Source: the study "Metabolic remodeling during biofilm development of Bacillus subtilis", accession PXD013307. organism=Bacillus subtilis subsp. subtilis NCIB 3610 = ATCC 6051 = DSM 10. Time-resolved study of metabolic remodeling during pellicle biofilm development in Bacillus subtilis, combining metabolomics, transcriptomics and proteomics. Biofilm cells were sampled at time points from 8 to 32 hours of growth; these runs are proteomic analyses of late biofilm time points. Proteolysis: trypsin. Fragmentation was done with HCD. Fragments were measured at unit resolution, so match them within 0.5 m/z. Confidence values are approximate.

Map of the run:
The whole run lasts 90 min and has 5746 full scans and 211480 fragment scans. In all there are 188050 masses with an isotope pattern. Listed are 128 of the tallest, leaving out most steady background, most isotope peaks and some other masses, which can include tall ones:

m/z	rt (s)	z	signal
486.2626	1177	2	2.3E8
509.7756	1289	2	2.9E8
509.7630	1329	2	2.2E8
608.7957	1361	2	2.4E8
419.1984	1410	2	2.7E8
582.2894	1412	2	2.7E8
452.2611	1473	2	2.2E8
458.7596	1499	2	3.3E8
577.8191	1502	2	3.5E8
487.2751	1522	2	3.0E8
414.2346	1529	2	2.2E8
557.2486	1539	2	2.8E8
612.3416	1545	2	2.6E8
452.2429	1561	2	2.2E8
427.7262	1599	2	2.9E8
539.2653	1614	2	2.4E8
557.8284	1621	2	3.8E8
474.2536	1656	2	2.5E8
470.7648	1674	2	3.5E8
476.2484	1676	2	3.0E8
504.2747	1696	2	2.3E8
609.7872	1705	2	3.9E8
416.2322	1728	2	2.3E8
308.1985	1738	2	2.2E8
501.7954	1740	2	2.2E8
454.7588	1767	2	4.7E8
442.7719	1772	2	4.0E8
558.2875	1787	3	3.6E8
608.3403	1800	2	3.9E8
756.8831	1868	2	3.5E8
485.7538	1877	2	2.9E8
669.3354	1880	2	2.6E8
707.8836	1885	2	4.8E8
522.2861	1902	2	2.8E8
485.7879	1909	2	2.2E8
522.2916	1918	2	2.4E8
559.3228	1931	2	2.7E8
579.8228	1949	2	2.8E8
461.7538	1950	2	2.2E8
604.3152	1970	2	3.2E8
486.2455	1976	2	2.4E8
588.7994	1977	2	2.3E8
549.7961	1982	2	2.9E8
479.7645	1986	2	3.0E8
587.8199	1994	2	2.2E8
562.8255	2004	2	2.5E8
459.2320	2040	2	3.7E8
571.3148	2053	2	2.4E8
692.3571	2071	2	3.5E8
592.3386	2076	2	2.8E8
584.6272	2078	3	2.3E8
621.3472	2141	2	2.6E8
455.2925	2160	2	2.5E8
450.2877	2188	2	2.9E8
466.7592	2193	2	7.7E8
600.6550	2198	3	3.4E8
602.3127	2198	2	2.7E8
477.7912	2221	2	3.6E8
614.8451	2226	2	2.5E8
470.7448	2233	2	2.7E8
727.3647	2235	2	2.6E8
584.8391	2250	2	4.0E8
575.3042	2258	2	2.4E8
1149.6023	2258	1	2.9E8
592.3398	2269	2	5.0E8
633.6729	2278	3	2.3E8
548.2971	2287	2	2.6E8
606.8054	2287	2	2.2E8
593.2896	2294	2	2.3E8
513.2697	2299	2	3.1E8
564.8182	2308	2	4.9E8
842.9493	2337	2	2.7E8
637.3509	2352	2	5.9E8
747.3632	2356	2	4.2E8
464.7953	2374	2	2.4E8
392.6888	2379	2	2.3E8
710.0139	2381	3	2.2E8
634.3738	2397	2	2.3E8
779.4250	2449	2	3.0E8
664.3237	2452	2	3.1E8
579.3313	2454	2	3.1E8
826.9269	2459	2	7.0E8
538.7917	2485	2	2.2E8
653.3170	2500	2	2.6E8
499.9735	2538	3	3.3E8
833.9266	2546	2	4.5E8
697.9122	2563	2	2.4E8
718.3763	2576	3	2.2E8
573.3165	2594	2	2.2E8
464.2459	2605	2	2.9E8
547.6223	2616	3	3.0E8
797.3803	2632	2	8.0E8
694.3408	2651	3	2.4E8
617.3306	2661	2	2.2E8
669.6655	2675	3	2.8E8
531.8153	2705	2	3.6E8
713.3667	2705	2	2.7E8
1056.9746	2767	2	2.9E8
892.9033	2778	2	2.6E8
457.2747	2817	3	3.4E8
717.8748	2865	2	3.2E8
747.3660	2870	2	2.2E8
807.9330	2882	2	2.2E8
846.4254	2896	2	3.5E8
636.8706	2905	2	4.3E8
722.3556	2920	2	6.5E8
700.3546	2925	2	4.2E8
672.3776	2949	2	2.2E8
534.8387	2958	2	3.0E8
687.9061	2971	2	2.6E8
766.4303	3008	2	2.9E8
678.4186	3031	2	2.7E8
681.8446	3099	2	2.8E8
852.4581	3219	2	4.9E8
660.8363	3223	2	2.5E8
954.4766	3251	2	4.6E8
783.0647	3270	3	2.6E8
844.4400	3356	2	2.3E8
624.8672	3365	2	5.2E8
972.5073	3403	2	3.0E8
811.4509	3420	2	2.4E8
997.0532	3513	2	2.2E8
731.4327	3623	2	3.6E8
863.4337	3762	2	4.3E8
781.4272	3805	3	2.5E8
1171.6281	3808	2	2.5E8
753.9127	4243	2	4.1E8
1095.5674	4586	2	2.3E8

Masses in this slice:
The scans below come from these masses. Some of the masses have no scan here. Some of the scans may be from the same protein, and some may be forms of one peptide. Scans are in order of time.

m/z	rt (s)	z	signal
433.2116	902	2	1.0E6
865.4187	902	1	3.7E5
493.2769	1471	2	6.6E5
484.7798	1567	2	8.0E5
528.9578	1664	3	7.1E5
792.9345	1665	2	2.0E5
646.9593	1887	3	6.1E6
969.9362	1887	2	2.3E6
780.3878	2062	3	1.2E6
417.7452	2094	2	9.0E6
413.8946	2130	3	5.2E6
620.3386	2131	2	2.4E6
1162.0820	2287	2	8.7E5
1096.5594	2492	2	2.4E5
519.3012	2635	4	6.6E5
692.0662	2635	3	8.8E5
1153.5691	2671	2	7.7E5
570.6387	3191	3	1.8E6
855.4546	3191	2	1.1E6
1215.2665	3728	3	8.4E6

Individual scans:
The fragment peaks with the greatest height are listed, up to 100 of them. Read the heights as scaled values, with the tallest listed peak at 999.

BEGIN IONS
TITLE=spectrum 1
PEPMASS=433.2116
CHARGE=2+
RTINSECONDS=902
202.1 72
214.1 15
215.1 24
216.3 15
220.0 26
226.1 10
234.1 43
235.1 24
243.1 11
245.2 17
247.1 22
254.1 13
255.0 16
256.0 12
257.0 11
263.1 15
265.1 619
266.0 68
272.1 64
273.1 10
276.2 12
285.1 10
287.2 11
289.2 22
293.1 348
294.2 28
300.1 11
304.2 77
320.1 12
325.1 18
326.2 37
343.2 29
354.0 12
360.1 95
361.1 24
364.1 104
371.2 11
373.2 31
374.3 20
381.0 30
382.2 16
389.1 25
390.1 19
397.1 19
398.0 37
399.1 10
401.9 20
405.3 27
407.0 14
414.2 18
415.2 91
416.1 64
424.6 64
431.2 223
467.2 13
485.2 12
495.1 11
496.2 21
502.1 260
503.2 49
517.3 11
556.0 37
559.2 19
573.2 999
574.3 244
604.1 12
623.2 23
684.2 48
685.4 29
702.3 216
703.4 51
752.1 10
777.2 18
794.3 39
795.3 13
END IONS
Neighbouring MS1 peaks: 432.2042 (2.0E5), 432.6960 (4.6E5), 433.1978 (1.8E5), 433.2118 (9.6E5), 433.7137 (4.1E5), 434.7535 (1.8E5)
Assignments:
mz,ion
289.2,y2
360.1,y3
431.2,y4
502.1,y5
573.2,y6
702.3,y7
293.1,b2
364.1,b3
272.1,y2-NH3
684.2,y7-H2O
265.1,a2
361.1,y3 isotope
503.2,y5 isotope
574.3,y6 isotope
703.4,y7 isotope
Sequences that fit:
1) YEAAAANR | almost certain, 99%
Source protein: Diaminopimelate decarboxylase (lysA, P23630)

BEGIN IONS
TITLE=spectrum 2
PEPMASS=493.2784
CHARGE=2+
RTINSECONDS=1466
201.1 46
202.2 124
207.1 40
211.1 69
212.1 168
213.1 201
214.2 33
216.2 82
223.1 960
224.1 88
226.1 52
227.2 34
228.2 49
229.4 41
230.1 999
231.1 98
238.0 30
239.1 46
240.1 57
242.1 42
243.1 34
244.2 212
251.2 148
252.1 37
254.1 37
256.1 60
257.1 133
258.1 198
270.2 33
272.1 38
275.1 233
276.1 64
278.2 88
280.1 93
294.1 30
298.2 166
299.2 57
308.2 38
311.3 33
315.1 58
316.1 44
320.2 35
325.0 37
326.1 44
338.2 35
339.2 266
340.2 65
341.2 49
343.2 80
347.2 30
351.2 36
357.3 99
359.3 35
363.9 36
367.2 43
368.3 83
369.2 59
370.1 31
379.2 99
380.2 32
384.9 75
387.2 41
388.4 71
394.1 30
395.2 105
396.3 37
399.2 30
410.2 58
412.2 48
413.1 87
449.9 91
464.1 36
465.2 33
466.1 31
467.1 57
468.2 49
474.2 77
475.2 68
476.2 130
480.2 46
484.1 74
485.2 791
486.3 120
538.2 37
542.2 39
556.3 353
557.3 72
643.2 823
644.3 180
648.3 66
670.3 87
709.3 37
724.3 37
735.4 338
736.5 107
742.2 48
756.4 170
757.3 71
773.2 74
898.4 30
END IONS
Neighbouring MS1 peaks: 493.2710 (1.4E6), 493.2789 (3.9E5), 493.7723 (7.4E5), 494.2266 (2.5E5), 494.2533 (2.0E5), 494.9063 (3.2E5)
Assignments:
mz,ion
244.2,y2
357.3,y3
648.3,y6
735.4,y7
368.3,y7²⁺
251.2,b2
338.2,b3
485.2,b4
542.2,b5
339.2,y3-H2O
320.2,b3-H2O
223.1,a2
486.3,b4 isotope
736.5,y7 isotope
Sequences that fit:
1) IHSFGSLPK | highly likely, 95%
Source protein: Helix-turn-helix domain-containing protein (SC09_contig10orf00007, A0A0D1IL32)

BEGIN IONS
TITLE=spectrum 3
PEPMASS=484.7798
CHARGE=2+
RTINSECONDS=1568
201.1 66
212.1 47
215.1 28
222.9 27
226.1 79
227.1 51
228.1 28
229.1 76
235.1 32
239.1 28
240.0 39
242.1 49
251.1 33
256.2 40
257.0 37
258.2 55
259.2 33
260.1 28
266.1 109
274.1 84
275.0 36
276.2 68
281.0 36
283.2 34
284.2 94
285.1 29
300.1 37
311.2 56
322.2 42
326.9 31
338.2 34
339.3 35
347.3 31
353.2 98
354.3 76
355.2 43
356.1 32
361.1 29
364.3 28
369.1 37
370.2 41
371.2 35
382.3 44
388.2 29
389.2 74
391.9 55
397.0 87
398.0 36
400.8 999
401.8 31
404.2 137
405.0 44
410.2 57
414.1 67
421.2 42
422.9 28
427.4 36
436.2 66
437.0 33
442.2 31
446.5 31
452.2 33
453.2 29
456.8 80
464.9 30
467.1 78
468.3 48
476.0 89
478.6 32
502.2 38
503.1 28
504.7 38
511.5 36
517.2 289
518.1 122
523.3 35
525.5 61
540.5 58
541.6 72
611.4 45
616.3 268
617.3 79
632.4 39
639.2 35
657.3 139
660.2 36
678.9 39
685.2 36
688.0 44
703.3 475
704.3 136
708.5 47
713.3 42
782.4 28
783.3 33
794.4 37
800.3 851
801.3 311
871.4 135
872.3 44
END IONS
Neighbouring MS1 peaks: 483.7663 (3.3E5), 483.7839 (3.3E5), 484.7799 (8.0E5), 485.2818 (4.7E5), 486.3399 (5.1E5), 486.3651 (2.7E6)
Assignments:
mz,ion
276.2,y2
404.2,y3
517.2,y4
616.3,y5
703.3,y6
800.3,y7
400.8,y7²⁺
871.4,y8
266.1,b3
353.2,b4
452.2,b5
794.4,b8
476.0,precursor-H2O²⁺
405.0,y3 isotope
518.1,y4 isotope
617.3,y5 isotope
704.3,y6 isotope
801.3,y7 isotope
872.3,y8 isotope
Sequences that fit:
1) PAPSVLQTR | almost certain, 99%
Source protein: Uncharacterized protein YlxY (ylxY, P50850)

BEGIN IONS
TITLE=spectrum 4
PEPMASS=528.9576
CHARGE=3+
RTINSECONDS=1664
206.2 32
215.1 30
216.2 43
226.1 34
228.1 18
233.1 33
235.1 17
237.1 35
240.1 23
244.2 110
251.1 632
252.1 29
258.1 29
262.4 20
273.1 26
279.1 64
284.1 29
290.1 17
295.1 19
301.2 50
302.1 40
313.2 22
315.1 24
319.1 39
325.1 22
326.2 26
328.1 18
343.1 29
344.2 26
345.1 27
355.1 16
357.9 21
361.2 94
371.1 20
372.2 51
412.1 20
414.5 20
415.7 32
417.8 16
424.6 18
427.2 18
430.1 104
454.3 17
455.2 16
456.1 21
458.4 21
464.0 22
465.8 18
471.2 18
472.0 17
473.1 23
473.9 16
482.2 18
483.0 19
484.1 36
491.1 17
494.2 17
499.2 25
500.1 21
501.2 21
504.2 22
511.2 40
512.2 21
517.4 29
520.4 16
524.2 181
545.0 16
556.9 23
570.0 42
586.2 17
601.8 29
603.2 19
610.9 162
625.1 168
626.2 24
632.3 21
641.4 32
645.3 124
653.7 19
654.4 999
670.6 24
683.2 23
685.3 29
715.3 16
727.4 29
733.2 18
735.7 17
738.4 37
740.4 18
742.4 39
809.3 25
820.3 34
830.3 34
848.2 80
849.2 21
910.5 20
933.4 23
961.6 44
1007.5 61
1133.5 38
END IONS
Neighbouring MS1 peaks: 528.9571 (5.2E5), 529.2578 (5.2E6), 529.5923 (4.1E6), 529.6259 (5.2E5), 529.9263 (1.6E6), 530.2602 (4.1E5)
Assignments:
mz,ion
244.2,y2
641.4,y6
556.9,y10²⁺
685.3,y12²⁺
216.2,b2
345.1,b3
Sequences that fit:
1) TNEQIEQTIGVKPK | highly likely, 90%
Source protein: Uncharacterized protein YlxY (ylxY, P50850)

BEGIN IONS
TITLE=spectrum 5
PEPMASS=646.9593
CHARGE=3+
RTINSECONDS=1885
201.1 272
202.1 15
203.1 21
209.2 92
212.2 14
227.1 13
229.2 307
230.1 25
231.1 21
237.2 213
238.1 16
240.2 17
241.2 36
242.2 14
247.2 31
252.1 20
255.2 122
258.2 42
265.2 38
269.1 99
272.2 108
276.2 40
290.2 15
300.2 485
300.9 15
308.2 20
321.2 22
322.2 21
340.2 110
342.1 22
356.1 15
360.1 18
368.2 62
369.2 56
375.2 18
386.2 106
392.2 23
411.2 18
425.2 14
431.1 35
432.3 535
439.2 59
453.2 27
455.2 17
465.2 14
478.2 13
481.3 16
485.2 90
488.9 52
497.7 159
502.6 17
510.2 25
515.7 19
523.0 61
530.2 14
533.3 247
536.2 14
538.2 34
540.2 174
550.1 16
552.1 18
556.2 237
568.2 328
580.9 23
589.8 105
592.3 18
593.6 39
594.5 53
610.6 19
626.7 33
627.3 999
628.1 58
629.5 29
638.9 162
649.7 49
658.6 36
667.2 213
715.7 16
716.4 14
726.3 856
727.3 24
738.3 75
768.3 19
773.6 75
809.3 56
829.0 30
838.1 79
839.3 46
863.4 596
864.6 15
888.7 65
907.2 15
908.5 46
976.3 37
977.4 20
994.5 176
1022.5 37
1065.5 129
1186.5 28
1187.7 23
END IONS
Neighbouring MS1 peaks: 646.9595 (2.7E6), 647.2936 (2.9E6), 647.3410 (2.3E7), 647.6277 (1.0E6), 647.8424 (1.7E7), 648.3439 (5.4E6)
Assignments:
mz,ion
276.2,y2
538.2,y4
667.2,y5
839.3,y7
976.3,y8
488.9,y8²⁺
1186.5,y10
658.6,y11²⁺
773.6,y13²⁺
838.1,y14²⁺
265.2,b2
255.2,b4²⁺
258.2,y2-H2O
247.2,b2-H2O
237.2,a2
977.4,y8 isotope
1187.7,y10 isotope
Sequences that fit:
1) YTEDDEPLHATEYVEK | highly likely, 90%
Source protein: Diaminopimelate decarboxylase (lysA, P23630)

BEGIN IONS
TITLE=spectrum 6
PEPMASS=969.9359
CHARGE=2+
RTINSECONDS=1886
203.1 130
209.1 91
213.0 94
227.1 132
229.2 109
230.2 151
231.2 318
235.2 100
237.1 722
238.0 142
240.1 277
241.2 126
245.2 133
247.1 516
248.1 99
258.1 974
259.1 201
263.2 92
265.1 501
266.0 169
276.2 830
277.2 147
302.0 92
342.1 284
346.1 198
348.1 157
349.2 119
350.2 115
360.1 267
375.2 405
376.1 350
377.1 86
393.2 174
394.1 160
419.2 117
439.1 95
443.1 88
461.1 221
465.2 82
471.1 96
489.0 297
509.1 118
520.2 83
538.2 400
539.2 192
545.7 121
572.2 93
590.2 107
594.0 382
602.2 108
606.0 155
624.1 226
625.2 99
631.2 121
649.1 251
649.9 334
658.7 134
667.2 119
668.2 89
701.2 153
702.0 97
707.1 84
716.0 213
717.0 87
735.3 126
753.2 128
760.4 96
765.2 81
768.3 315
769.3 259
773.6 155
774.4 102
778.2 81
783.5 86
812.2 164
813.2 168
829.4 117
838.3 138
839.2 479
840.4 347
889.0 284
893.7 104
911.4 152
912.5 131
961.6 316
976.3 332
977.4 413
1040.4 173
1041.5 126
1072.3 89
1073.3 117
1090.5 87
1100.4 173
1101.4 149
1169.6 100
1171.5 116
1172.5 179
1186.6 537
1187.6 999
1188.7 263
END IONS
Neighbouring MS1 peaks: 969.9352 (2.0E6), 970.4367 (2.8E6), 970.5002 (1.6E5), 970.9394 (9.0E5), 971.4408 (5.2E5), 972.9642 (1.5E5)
Same neutral mass as scan 5, in a different charge state and at about the same time. The peaks in common include scan 5's b2, y2, y4, y5, y7, y8 and y10.
Assignments:
mz,ion
276.2,y2
375.2,y3
538.2,y4
667.2,y5
768.3,y6
839.2,y7
976.3,y8
1186.6,y10
594.0,y10²⁺
716.0,y12²⁺
265.1,b2
394.1,b3
509.1,b4
624.1,b5
753.2,b6
1100.4,b9
1171.5,b10
258.1,y2-H2O
520.2,y4-H2O
1169.6,y10-NH3
247.1,b2-H2O
735.3,b6-H2O
237.1,a2
539.2,y4 isotope
625.2,b5 isotope
1101.4,b9 isotope
Sequences that fit:
1) YTEDDEPLHATEYVEK | almost certain, 99%
Source protein: Diaminopimelate decarboxylase (lysA, P23630)

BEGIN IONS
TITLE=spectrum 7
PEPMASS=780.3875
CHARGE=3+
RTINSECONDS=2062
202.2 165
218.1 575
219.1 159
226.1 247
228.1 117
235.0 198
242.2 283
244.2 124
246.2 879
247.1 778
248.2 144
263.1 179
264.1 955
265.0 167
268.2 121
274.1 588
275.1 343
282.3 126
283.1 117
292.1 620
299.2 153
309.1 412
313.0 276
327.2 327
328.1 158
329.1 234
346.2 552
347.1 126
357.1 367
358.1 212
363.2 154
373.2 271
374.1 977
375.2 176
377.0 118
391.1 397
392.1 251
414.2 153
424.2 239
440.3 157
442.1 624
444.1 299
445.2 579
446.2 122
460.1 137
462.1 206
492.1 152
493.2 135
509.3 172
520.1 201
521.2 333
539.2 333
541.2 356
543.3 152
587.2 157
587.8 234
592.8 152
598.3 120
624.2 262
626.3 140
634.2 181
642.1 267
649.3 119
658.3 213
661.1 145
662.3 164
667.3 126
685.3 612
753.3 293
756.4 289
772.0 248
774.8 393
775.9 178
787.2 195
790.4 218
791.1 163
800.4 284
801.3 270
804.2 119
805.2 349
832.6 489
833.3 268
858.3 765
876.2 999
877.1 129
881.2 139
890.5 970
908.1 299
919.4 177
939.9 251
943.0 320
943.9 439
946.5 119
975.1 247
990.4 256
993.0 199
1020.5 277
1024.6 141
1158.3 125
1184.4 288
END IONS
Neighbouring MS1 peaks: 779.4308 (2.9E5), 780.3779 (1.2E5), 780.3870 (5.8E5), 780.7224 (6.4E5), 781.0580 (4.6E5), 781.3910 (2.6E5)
Assignments:
mz,ion
218.1,y2
346.2,y3
509.3,y4
946.5,y8
804.2,y14²⁺
832.6,y15²⁺
975.1,y18²⁺
1024.6,y19²⁺
292.1,b2
391.1,b3
462.1,b4
274.1,b2-H2O
373.2,b3-H2O
543.3,b5-H2O
658.3,b6-H2O
919.4,b9-H2O
264.1,a2
363.2,a3
790.4,y7 or b8
Sequences that fit:
1) QYVAVDGGM[Oxidation]NDNIRPALYQAK | almost certain, 99%
Source protein: Diaminopimelate decarboxylase (lysA, P23630)

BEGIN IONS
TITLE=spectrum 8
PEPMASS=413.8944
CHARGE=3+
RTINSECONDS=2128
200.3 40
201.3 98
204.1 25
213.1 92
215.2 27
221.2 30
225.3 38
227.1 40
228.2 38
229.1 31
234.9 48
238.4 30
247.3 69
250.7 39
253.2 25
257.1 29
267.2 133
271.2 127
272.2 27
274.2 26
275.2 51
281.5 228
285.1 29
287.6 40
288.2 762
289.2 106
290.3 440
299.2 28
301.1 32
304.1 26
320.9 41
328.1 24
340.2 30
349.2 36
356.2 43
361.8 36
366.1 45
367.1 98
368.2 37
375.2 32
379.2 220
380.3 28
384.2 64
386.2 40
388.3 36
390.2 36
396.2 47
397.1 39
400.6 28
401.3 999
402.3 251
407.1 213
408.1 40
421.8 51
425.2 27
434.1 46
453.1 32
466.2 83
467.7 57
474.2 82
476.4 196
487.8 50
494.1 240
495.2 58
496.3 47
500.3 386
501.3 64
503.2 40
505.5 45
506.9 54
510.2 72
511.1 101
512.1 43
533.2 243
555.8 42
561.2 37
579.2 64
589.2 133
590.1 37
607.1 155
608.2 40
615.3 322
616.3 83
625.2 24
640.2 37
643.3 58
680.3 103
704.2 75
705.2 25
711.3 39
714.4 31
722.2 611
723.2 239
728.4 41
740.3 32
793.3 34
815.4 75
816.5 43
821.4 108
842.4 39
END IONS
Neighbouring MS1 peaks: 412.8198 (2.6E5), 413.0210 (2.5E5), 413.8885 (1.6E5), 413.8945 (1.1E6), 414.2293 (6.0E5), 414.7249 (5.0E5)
Assignments:
mz,ion
288.2,y2
401.3,y3
201.3,y3²⁺
500.3,y4
615.3,y5
425.2,b4
625.2,b6
740.3,b7
533.2,b10²⁺
407.1,b4-H2O
494.1,b5-H2O
821.4,b8-H2O
213.1,b2-H2O or b4²⁺
402.3,y3 isotope
408.1,b4-H2O isotope
495.2,b5-H2O isotope
501.3,y4 isotope
616.3,y5 isotope
Sequences that fit:
1) ETGHSIDVLLR | almost certain, 99%
Source protein: Diaminopimelate decarboxylase (lysA, P23630)

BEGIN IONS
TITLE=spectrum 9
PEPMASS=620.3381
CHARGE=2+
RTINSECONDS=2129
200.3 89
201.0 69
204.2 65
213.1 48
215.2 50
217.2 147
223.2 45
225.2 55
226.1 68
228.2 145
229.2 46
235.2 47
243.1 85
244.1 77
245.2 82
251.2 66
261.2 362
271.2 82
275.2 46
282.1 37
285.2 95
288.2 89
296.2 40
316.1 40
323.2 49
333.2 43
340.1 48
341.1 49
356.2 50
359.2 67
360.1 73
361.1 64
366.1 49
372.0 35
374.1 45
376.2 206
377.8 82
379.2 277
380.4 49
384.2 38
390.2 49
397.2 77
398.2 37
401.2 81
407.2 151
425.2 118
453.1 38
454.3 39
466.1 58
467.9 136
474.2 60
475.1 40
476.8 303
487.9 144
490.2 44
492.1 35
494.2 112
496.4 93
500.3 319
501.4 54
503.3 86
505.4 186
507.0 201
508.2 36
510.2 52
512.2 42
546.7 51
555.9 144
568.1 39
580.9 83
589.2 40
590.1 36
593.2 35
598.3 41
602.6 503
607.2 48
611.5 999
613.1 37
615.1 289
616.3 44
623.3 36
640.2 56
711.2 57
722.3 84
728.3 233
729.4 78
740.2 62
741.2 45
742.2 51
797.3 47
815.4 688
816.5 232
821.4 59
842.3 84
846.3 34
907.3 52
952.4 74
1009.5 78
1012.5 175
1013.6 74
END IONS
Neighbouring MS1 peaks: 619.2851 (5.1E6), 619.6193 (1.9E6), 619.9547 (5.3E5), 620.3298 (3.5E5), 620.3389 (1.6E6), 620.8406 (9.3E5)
The same neutral mass as scan 8, at another charge and at about the same time. Recurring here: that scan's b4, b7, y3, y4 and y5.
Assignments:
mz,ion
401.2,y3
500.3,y4
615.1,y5
728.3,y6
815.4,y7
1009.5,y9
505.4,y9²⁺
555.9,y10²⁺
425.2,b4
512.2,b5
740.2,b7
213.1,b2-H2O
407.2,b4-H2O
494.2,b5-H2O
607.2,b6-H2O
722.3,b7-H2O
821.4,b8-H2O
397.2,a4
288.2,y2 or b3
467.9,y8-H2O²⁺ or b9-H2O²⁺
476.8,y8²⁺ or b9²⁺
611.5,precursor-H2O²⁺
501.4,y4 isotope
616.3,y5 isotope
729.4,y6 isotope
816.5,y7 isotope
Sequences that fit:
1) ETGHSIDVLLR | almost certain, 99%
Source protein: Diaminopimelate decarboxylase (lysA, P23630)

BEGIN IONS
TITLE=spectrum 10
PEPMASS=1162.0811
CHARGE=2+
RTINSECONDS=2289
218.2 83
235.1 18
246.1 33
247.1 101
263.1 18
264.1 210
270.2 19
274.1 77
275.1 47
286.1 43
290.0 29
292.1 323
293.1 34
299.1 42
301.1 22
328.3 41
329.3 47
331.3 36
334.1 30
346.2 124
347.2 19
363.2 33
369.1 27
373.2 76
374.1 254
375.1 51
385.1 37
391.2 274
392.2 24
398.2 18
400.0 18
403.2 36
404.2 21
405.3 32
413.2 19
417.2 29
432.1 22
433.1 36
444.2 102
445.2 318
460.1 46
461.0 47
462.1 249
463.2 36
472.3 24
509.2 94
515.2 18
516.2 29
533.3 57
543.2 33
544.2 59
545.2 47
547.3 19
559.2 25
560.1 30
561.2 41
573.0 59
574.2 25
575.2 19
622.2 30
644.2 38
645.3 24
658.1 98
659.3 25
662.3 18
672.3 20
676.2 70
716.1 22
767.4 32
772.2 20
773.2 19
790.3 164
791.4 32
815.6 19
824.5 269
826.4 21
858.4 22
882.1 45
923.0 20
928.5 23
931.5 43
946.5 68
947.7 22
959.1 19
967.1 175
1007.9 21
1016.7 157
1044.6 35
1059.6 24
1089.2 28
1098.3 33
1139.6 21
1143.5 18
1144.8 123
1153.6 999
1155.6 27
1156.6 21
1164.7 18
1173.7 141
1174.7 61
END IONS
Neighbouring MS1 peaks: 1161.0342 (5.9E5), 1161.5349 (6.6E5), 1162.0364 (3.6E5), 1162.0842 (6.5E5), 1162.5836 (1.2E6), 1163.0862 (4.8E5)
Against scan 7, this peptide measures about 15.99 Da lighter. Recurring here: scan 7's b2, b3, b4, y2, y3, y4 and y8. Shifted by that mass, divided by the ion's charge: that scan's y15²⁺ to 824.5, y18²⁺ to 967.1, y19²⁺ to 1016.7.
Assignments:
mz,ion
218.2,y2
346.2,y3
509.2,y4
622.2,y5
946.5,y8
1059.6,y9
1173.7,y10
824.5,y15²⁺
967.1,y18²⁺
1016.7,y19²⁺
292.1,b2
391.2,b3
462.1,b4
928.5,y8-H2O
1155.6,y10-H2O
274.1,b2-H2O
373.2,b3-H2O
374.1,b3-NH3
444.2,b4-H2O
445.2,b4-NH3
543.2,b5-H2O
544.2,b5-NH3
264.1,a2
363.2,a3
533.3,a5
790.3,b8 or y7
375.1,b3-NH3 isotope
392.2,b3 isotope
463.2,b4 isotope
947.7,y8 isotope
1174.7,y10 isotope
Sequences that fit:
1) QYVAVDGGMNDNIRPALYQAK | almost certain, 99%
Source protein: Diaminopimelate decarboxylase (lysA, P23630)

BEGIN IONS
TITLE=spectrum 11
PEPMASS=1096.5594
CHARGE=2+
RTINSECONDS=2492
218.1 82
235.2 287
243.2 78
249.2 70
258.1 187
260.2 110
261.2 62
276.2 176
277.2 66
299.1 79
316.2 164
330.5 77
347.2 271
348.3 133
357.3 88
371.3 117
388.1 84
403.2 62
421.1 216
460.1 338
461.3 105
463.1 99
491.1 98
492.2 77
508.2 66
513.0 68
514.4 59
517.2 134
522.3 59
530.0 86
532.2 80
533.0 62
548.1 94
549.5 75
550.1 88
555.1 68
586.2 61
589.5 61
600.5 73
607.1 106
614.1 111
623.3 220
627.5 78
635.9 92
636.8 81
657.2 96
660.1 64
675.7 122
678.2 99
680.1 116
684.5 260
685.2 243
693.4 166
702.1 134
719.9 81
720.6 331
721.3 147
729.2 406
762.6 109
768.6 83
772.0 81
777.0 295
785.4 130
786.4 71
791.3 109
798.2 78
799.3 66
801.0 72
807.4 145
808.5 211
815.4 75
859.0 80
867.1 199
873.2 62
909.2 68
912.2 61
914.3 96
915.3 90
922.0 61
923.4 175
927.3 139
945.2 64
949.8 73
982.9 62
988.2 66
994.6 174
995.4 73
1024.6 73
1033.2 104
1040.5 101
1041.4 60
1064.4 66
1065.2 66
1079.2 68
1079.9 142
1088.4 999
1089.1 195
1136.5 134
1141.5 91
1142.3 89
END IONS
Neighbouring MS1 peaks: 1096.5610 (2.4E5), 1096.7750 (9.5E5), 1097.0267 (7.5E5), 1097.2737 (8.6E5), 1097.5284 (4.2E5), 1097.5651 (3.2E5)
Assignments:
mz,ion
276.2,y2
347.2,y3
460.1,y4
623.3,y5
807.4,y7
243.2,b2
508.2,b4
815.4,b7
729.2,b14²⁺
258.1,y2-H2O
491.1,b4-NH3
548.1,b5-NH3
685.2,b6-NH3
927.3,b8-NH3
1040.5,b9-NH3
1088.4,precursor-NH3²⁺
461.3,y4 isotope
1041.4,b9-NH3 isotope
Sequences that fit:
1) QNQHGHLEIGGVDALYLAEK | almost certain, 99%
Source protein: Diaminopimelate decarboxylase (lysA, P23630)

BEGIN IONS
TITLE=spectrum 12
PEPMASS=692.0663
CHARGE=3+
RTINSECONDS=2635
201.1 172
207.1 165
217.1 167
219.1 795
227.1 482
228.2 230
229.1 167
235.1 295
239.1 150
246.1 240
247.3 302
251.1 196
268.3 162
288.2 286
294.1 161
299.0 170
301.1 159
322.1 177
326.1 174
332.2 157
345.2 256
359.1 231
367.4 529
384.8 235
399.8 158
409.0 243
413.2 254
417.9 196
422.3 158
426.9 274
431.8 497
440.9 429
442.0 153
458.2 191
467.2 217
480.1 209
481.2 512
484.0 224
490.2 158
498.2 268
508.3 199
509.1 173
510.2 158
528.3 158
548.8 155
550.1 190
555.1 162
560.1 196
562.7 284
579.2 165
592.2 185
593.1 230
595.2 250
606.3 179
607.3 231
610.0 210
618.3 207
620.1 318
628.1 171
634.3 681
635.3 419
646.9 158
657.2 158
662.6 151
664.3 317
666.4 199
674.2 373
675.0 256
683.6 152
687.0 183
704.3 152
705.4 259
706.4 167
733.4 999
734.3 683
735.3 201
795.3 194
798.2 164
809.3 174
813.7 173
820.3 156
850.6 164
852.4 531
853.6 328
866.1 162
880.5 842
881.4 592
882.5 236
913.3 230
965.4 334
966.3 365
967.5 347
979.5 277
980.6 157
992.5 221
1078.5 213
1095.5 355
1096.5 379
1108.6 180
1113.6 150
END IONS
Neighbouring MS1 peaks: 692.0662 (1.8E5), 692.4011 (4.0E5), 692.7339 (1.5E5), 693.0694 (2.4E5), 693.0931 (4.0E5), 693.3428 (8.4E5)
Assignments:
mz,ion
246.1,y2
345.2,y3
458.2,y4
595.2,y5
666.4,y6
795.3,y7
852.4,y8
484.0,y9²⁺
1095.5,y10
268.3,b5²⁺
634.3,b6
733.4,b7
367.4,b7²⁺
880.5,b8
440.9,b8²⁺
979.5,b9
490.2,b9²⁺
1108.6,b10
481.2,y13³⁺ or b9-H2O²⁺
881.4,b8 isotope
980.6,b9 isotope
Sequences that fit:
1) IPRPAVVFVENGEAHLVVK | almost certain, 99%
Source protein: Diaminopimelate decarboxylase (lysA, P23630)

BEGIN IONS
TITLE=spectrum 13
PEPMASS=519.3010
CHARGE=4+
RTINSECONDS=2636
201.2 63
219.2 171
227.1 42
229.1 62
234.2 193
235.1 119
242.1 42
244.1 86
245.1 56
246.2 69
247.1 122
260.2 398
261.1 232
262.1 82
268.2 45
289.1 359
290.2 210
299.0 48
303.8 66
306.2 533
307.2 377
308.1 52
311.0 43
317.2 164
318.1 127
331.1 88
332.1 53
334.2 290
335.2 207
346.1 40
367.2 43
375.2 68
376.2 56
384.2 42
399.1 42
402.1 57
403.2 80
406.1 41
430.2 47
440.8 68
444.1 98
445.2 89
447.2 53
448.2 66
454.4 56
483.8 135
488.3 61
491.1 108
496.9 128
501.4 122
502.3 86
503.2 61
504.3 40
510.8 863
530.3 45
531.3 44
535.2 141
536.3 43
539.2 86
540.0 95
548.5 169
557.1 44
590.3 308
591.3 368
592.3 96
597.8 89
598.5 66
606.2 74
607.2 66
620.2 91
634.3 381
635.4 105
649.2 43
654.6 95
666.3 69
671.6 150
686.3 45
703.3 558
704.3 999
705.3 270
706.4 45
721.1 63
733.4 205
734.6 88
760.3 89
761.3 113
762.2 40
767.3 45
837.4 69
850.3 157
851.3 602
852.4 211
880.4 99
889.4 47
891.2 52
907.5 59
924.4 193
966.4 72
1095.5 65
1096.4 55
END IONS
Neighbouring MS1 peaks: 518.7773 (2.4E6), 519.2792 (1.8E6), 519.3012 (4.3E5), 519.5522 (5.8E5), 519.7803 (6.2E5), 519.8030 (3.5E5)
Same neutral mass as scan 12, in a different charge state and at about the same time. Shared peaks include scan 12's b6, b7, b8, y2, y6, y9²⁺ and y10.
Assignments:
mz,ion
246.2,y2
666.3,y6
966.4,y9
483.8,y9²⁺
1095.5,y10
548.5,y10²⁺
597.8,y11²⁺
671.6,y12²⁺
535.2,b5
634.3,b6
733.4,b7
880.4,b8
447.2,b4-NH3
536.3,b5 isotope
635.4,b6 isotope
734.6,b7 isotope
1096.4,y10 isotope
Sequences that fit:
1) IPRPAVVFVENGEAHLVVK | almost certain, 99%
Source protein: Diaminopimelate decarboxylase (lysA, P23630)

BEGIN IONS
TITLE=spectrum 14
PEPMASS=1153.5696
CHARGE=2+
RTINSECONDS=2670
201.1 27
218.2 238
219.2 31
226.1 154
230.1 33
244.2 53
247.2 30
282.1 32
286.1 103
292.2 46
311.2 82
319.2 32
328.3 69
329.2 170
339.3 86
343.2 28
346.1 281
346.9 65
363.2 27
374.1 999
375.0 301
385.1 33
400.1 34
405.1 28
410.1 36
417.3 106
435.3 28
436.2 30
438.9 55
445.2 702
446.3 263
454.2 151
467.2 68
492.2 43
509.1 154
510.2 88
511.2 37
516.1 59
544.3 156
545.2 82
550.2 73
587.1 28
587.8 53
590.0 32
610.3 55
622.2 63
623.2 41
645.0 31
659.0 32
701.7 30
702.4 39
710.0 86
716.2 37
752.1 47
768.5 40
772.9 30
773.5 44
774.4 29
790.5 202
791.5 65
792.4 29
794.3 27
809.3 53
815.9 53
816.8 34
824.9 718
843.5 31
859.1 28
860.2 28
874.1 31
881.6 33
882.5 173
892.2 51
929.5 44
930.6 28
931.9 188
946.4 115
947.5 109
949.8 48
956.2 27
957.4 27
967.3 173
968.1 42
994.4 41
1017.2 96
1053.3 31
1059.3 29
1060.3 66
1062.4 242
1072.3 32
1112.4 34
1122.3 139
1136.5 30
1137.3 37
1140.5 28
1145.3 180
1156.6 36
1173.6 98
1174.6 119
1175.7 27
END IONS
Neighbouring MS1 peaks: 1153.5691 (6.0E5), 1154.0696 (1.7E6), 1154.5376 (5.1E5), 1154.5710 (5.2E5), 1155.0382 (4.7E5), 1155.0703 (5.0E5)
Relative to scan 10, this peptide measures about 17.02 Da lighter. The peaks in common include that scan's y2, y4, y5, y8, y10 and y15²⁺. Shifted by that mass: scan 10's b3 to 374.1, b4 to 445.2.
Assignments:
mz,ion
218.2,y2
509.1,y4
622.2,y5
790.5,y7
946.4,y8
1173.6,y10
824.9,y15²⁺
931.9,y17²⁺
374.1,b3
445.2,b4
544.3,b5
716.2,b7
201.1,y2-NH3
492.2,y4-NH3
1156.6,y10-NH3
516.1,a5
346.1,a3 or y3
375.0,b3 isotope
446.3,b4 isotope
791.5,y7 isotope
Sequences that fit:
1) [Gln->pyro-Glu]-QYVAVDGGMNDNIRPALYQAK | almost certain, 99%
Source protein: Diaminopimelate decarboxylase (lysA, P23630)

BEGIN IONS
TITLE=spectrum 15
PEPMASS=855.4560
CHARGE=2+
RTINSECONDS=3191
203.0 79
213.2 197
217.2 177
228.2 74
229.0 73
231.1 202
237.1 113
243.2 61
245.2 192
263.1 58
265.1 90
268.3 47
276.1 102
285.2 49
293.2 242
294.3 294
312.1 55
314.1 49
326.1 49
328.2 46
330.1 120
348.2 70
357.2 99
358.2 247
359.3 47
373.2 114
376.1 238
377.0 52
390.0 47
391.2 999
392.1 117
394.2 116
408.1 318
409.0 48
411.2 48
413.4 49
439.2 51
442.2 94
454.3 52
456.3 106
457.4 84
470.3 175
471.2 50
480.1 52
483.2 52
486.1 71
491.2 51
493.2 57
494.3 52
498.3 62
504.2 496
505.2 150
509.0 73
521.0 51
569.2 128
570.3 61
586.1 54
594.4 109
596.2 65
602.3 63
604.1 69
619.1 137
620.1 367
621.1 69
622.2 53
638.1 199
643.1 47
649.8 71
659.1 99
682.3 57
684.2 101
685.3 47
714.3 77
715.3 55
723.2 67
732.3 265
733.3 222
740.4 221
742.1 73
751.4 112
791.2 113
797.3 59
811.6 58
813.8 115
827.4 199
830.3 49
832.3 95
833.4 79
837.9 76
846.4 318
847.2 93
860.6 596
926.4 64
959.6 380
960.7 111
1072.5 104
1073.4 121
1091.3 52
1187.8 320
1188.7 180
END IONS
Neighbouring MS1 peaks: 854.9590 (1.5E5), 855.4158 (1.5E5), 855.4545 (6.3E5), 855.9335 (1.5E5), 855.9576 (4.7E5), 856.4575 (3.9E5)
Assignments:
mz,ion
294.3,y2
391.2,y3
504.2,y4
619.1,y5
732.3,y6
860.6,y7
959.6,y8
1072.5,y9
1187.8,y10
594.4,y10²⁺
659.1,y11²⁺
740.4,y12²⁺
791.2,y13²⁺
231.1,b2
394.2,b3
638.1,b5
751.4,b6
276.1,y2-H2O
373.2,y3-H2O
602.3,y5-NH3
714.3,y6-H2O
213.2,b2-H2O
376.1,b3-H2O
620.1,b5-H2O
832.3,b7-H2O
1073.4,b9-H2O
203.0,a2
723.2,a6
846.4,precursor-H2O²⁺
377.0,b3-H2O isotope
392.1,y3 isotope
621.1,b5-H2O isotope
960.7,y8 isotope
1188.7,y10 isotope
Sequences that fit:
1) ETYEDIVKLDLPFK | almost certain, 99%
Source protein: Diaminopimelate decarboxylase (lysA, P23630)

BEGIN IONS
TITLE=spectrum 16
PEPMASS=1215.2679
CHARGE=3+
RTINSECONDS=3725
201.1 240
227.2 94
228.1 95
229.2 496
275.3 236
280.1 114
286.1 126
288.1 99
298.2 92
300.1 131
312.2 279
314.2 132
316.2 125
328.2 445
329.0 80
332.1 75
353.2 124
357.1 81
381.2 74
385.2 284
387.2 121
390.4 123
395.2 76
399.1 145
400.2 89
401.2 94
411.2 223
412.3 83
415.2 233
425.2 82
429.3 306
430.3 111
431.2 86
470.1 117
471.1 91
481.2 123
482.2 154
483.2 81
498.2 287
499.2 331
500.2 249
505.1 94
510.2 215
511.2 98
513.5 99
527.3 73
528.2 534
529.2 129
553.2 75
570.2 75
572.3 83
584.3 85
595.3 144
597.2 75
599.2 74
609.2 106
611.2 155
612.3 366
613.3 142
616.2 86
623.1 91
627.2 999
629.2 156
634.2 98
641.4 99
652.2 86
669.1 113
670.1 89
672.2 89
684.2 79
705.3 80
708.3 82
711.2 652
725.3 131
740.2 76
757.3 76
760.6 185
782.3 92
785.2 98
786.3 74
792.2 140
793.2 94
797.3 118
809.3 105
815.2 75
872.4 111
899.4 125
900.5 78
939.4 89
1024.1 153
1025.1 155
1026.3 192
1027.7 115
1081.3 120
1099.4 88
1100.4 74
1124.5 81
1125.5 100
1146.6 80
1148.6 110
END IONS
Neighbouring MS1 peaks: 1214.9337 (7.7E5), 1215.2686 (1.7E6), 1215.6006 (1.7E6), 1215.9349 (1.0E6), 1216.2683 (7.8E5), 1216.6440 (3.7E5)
Assignments: none made
Sequences that fit: no reliable match

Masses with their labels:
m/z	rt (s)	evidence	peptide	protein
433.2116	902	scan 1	YEAAAANR	lysA
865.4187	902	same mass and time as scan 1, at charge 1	YEAAAANR	lysA
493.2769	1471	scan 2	IHSFGSLPK	Helix-turn-helix domain-containing protein (A0A0D1IL32)
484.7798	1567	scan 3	PAPSVLQTR	ylxY
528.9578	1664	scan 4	TNEQIEQTIGVKPK	ylxY
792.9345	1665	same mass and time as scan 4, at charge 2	TNEQIEQTIGVKPK	ylxY
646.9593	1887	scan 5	YTEDDEPLHATEYVEK	lysA
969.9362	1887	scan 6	YTEDDEPLHATEYVEK	lysA
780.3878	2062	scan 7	QYVAVDGGM[Oxidation]NDNIRPALYQAK	lysA
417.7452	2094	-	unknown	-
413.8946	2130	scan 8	ETGHSIDVLLR	lysA
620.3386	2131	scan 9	ETGHSIDVLLR	lysA
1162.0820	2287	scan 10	QYVAVDGGMNDNIRPALYQAK	lysA
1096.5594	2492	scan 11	QNQHGHLEIGGVDALYLAEK	lysA
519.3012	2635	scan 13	IPRPAVVFVENGEAHLVVK	lysA
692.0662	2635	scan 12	IPRPAVVFVENGEAHLVVK	lysA
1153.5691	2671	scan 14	[Gln->pyro-Glu]-QYVAVDGGMNDNIRPALYQAK	lysA
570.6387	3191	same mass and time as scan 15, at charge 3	ETYEDIVKLDLPFK	lysA
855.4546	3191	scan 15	ETYEDIVKLDLPFK	lysA
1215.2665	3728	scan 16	unknown	-

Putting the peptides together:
- Scans 1, 5, 6, 7, 8, 9, 10, 11, 12, 13, 14 and 15: 7 peptides of Diaminopimelate decarboxylase (lysA, P23630). These scans cover residues 9-28, 145-155, 253-268, 317-345, 401-419 and 421-434 of its 439 residues.
- Scans 3 and 4: 2 peptides of Uncharacterized protein YlxY (ylxY, P50850). These scans cover residues 210-223 and 260-268 of its 319 residues.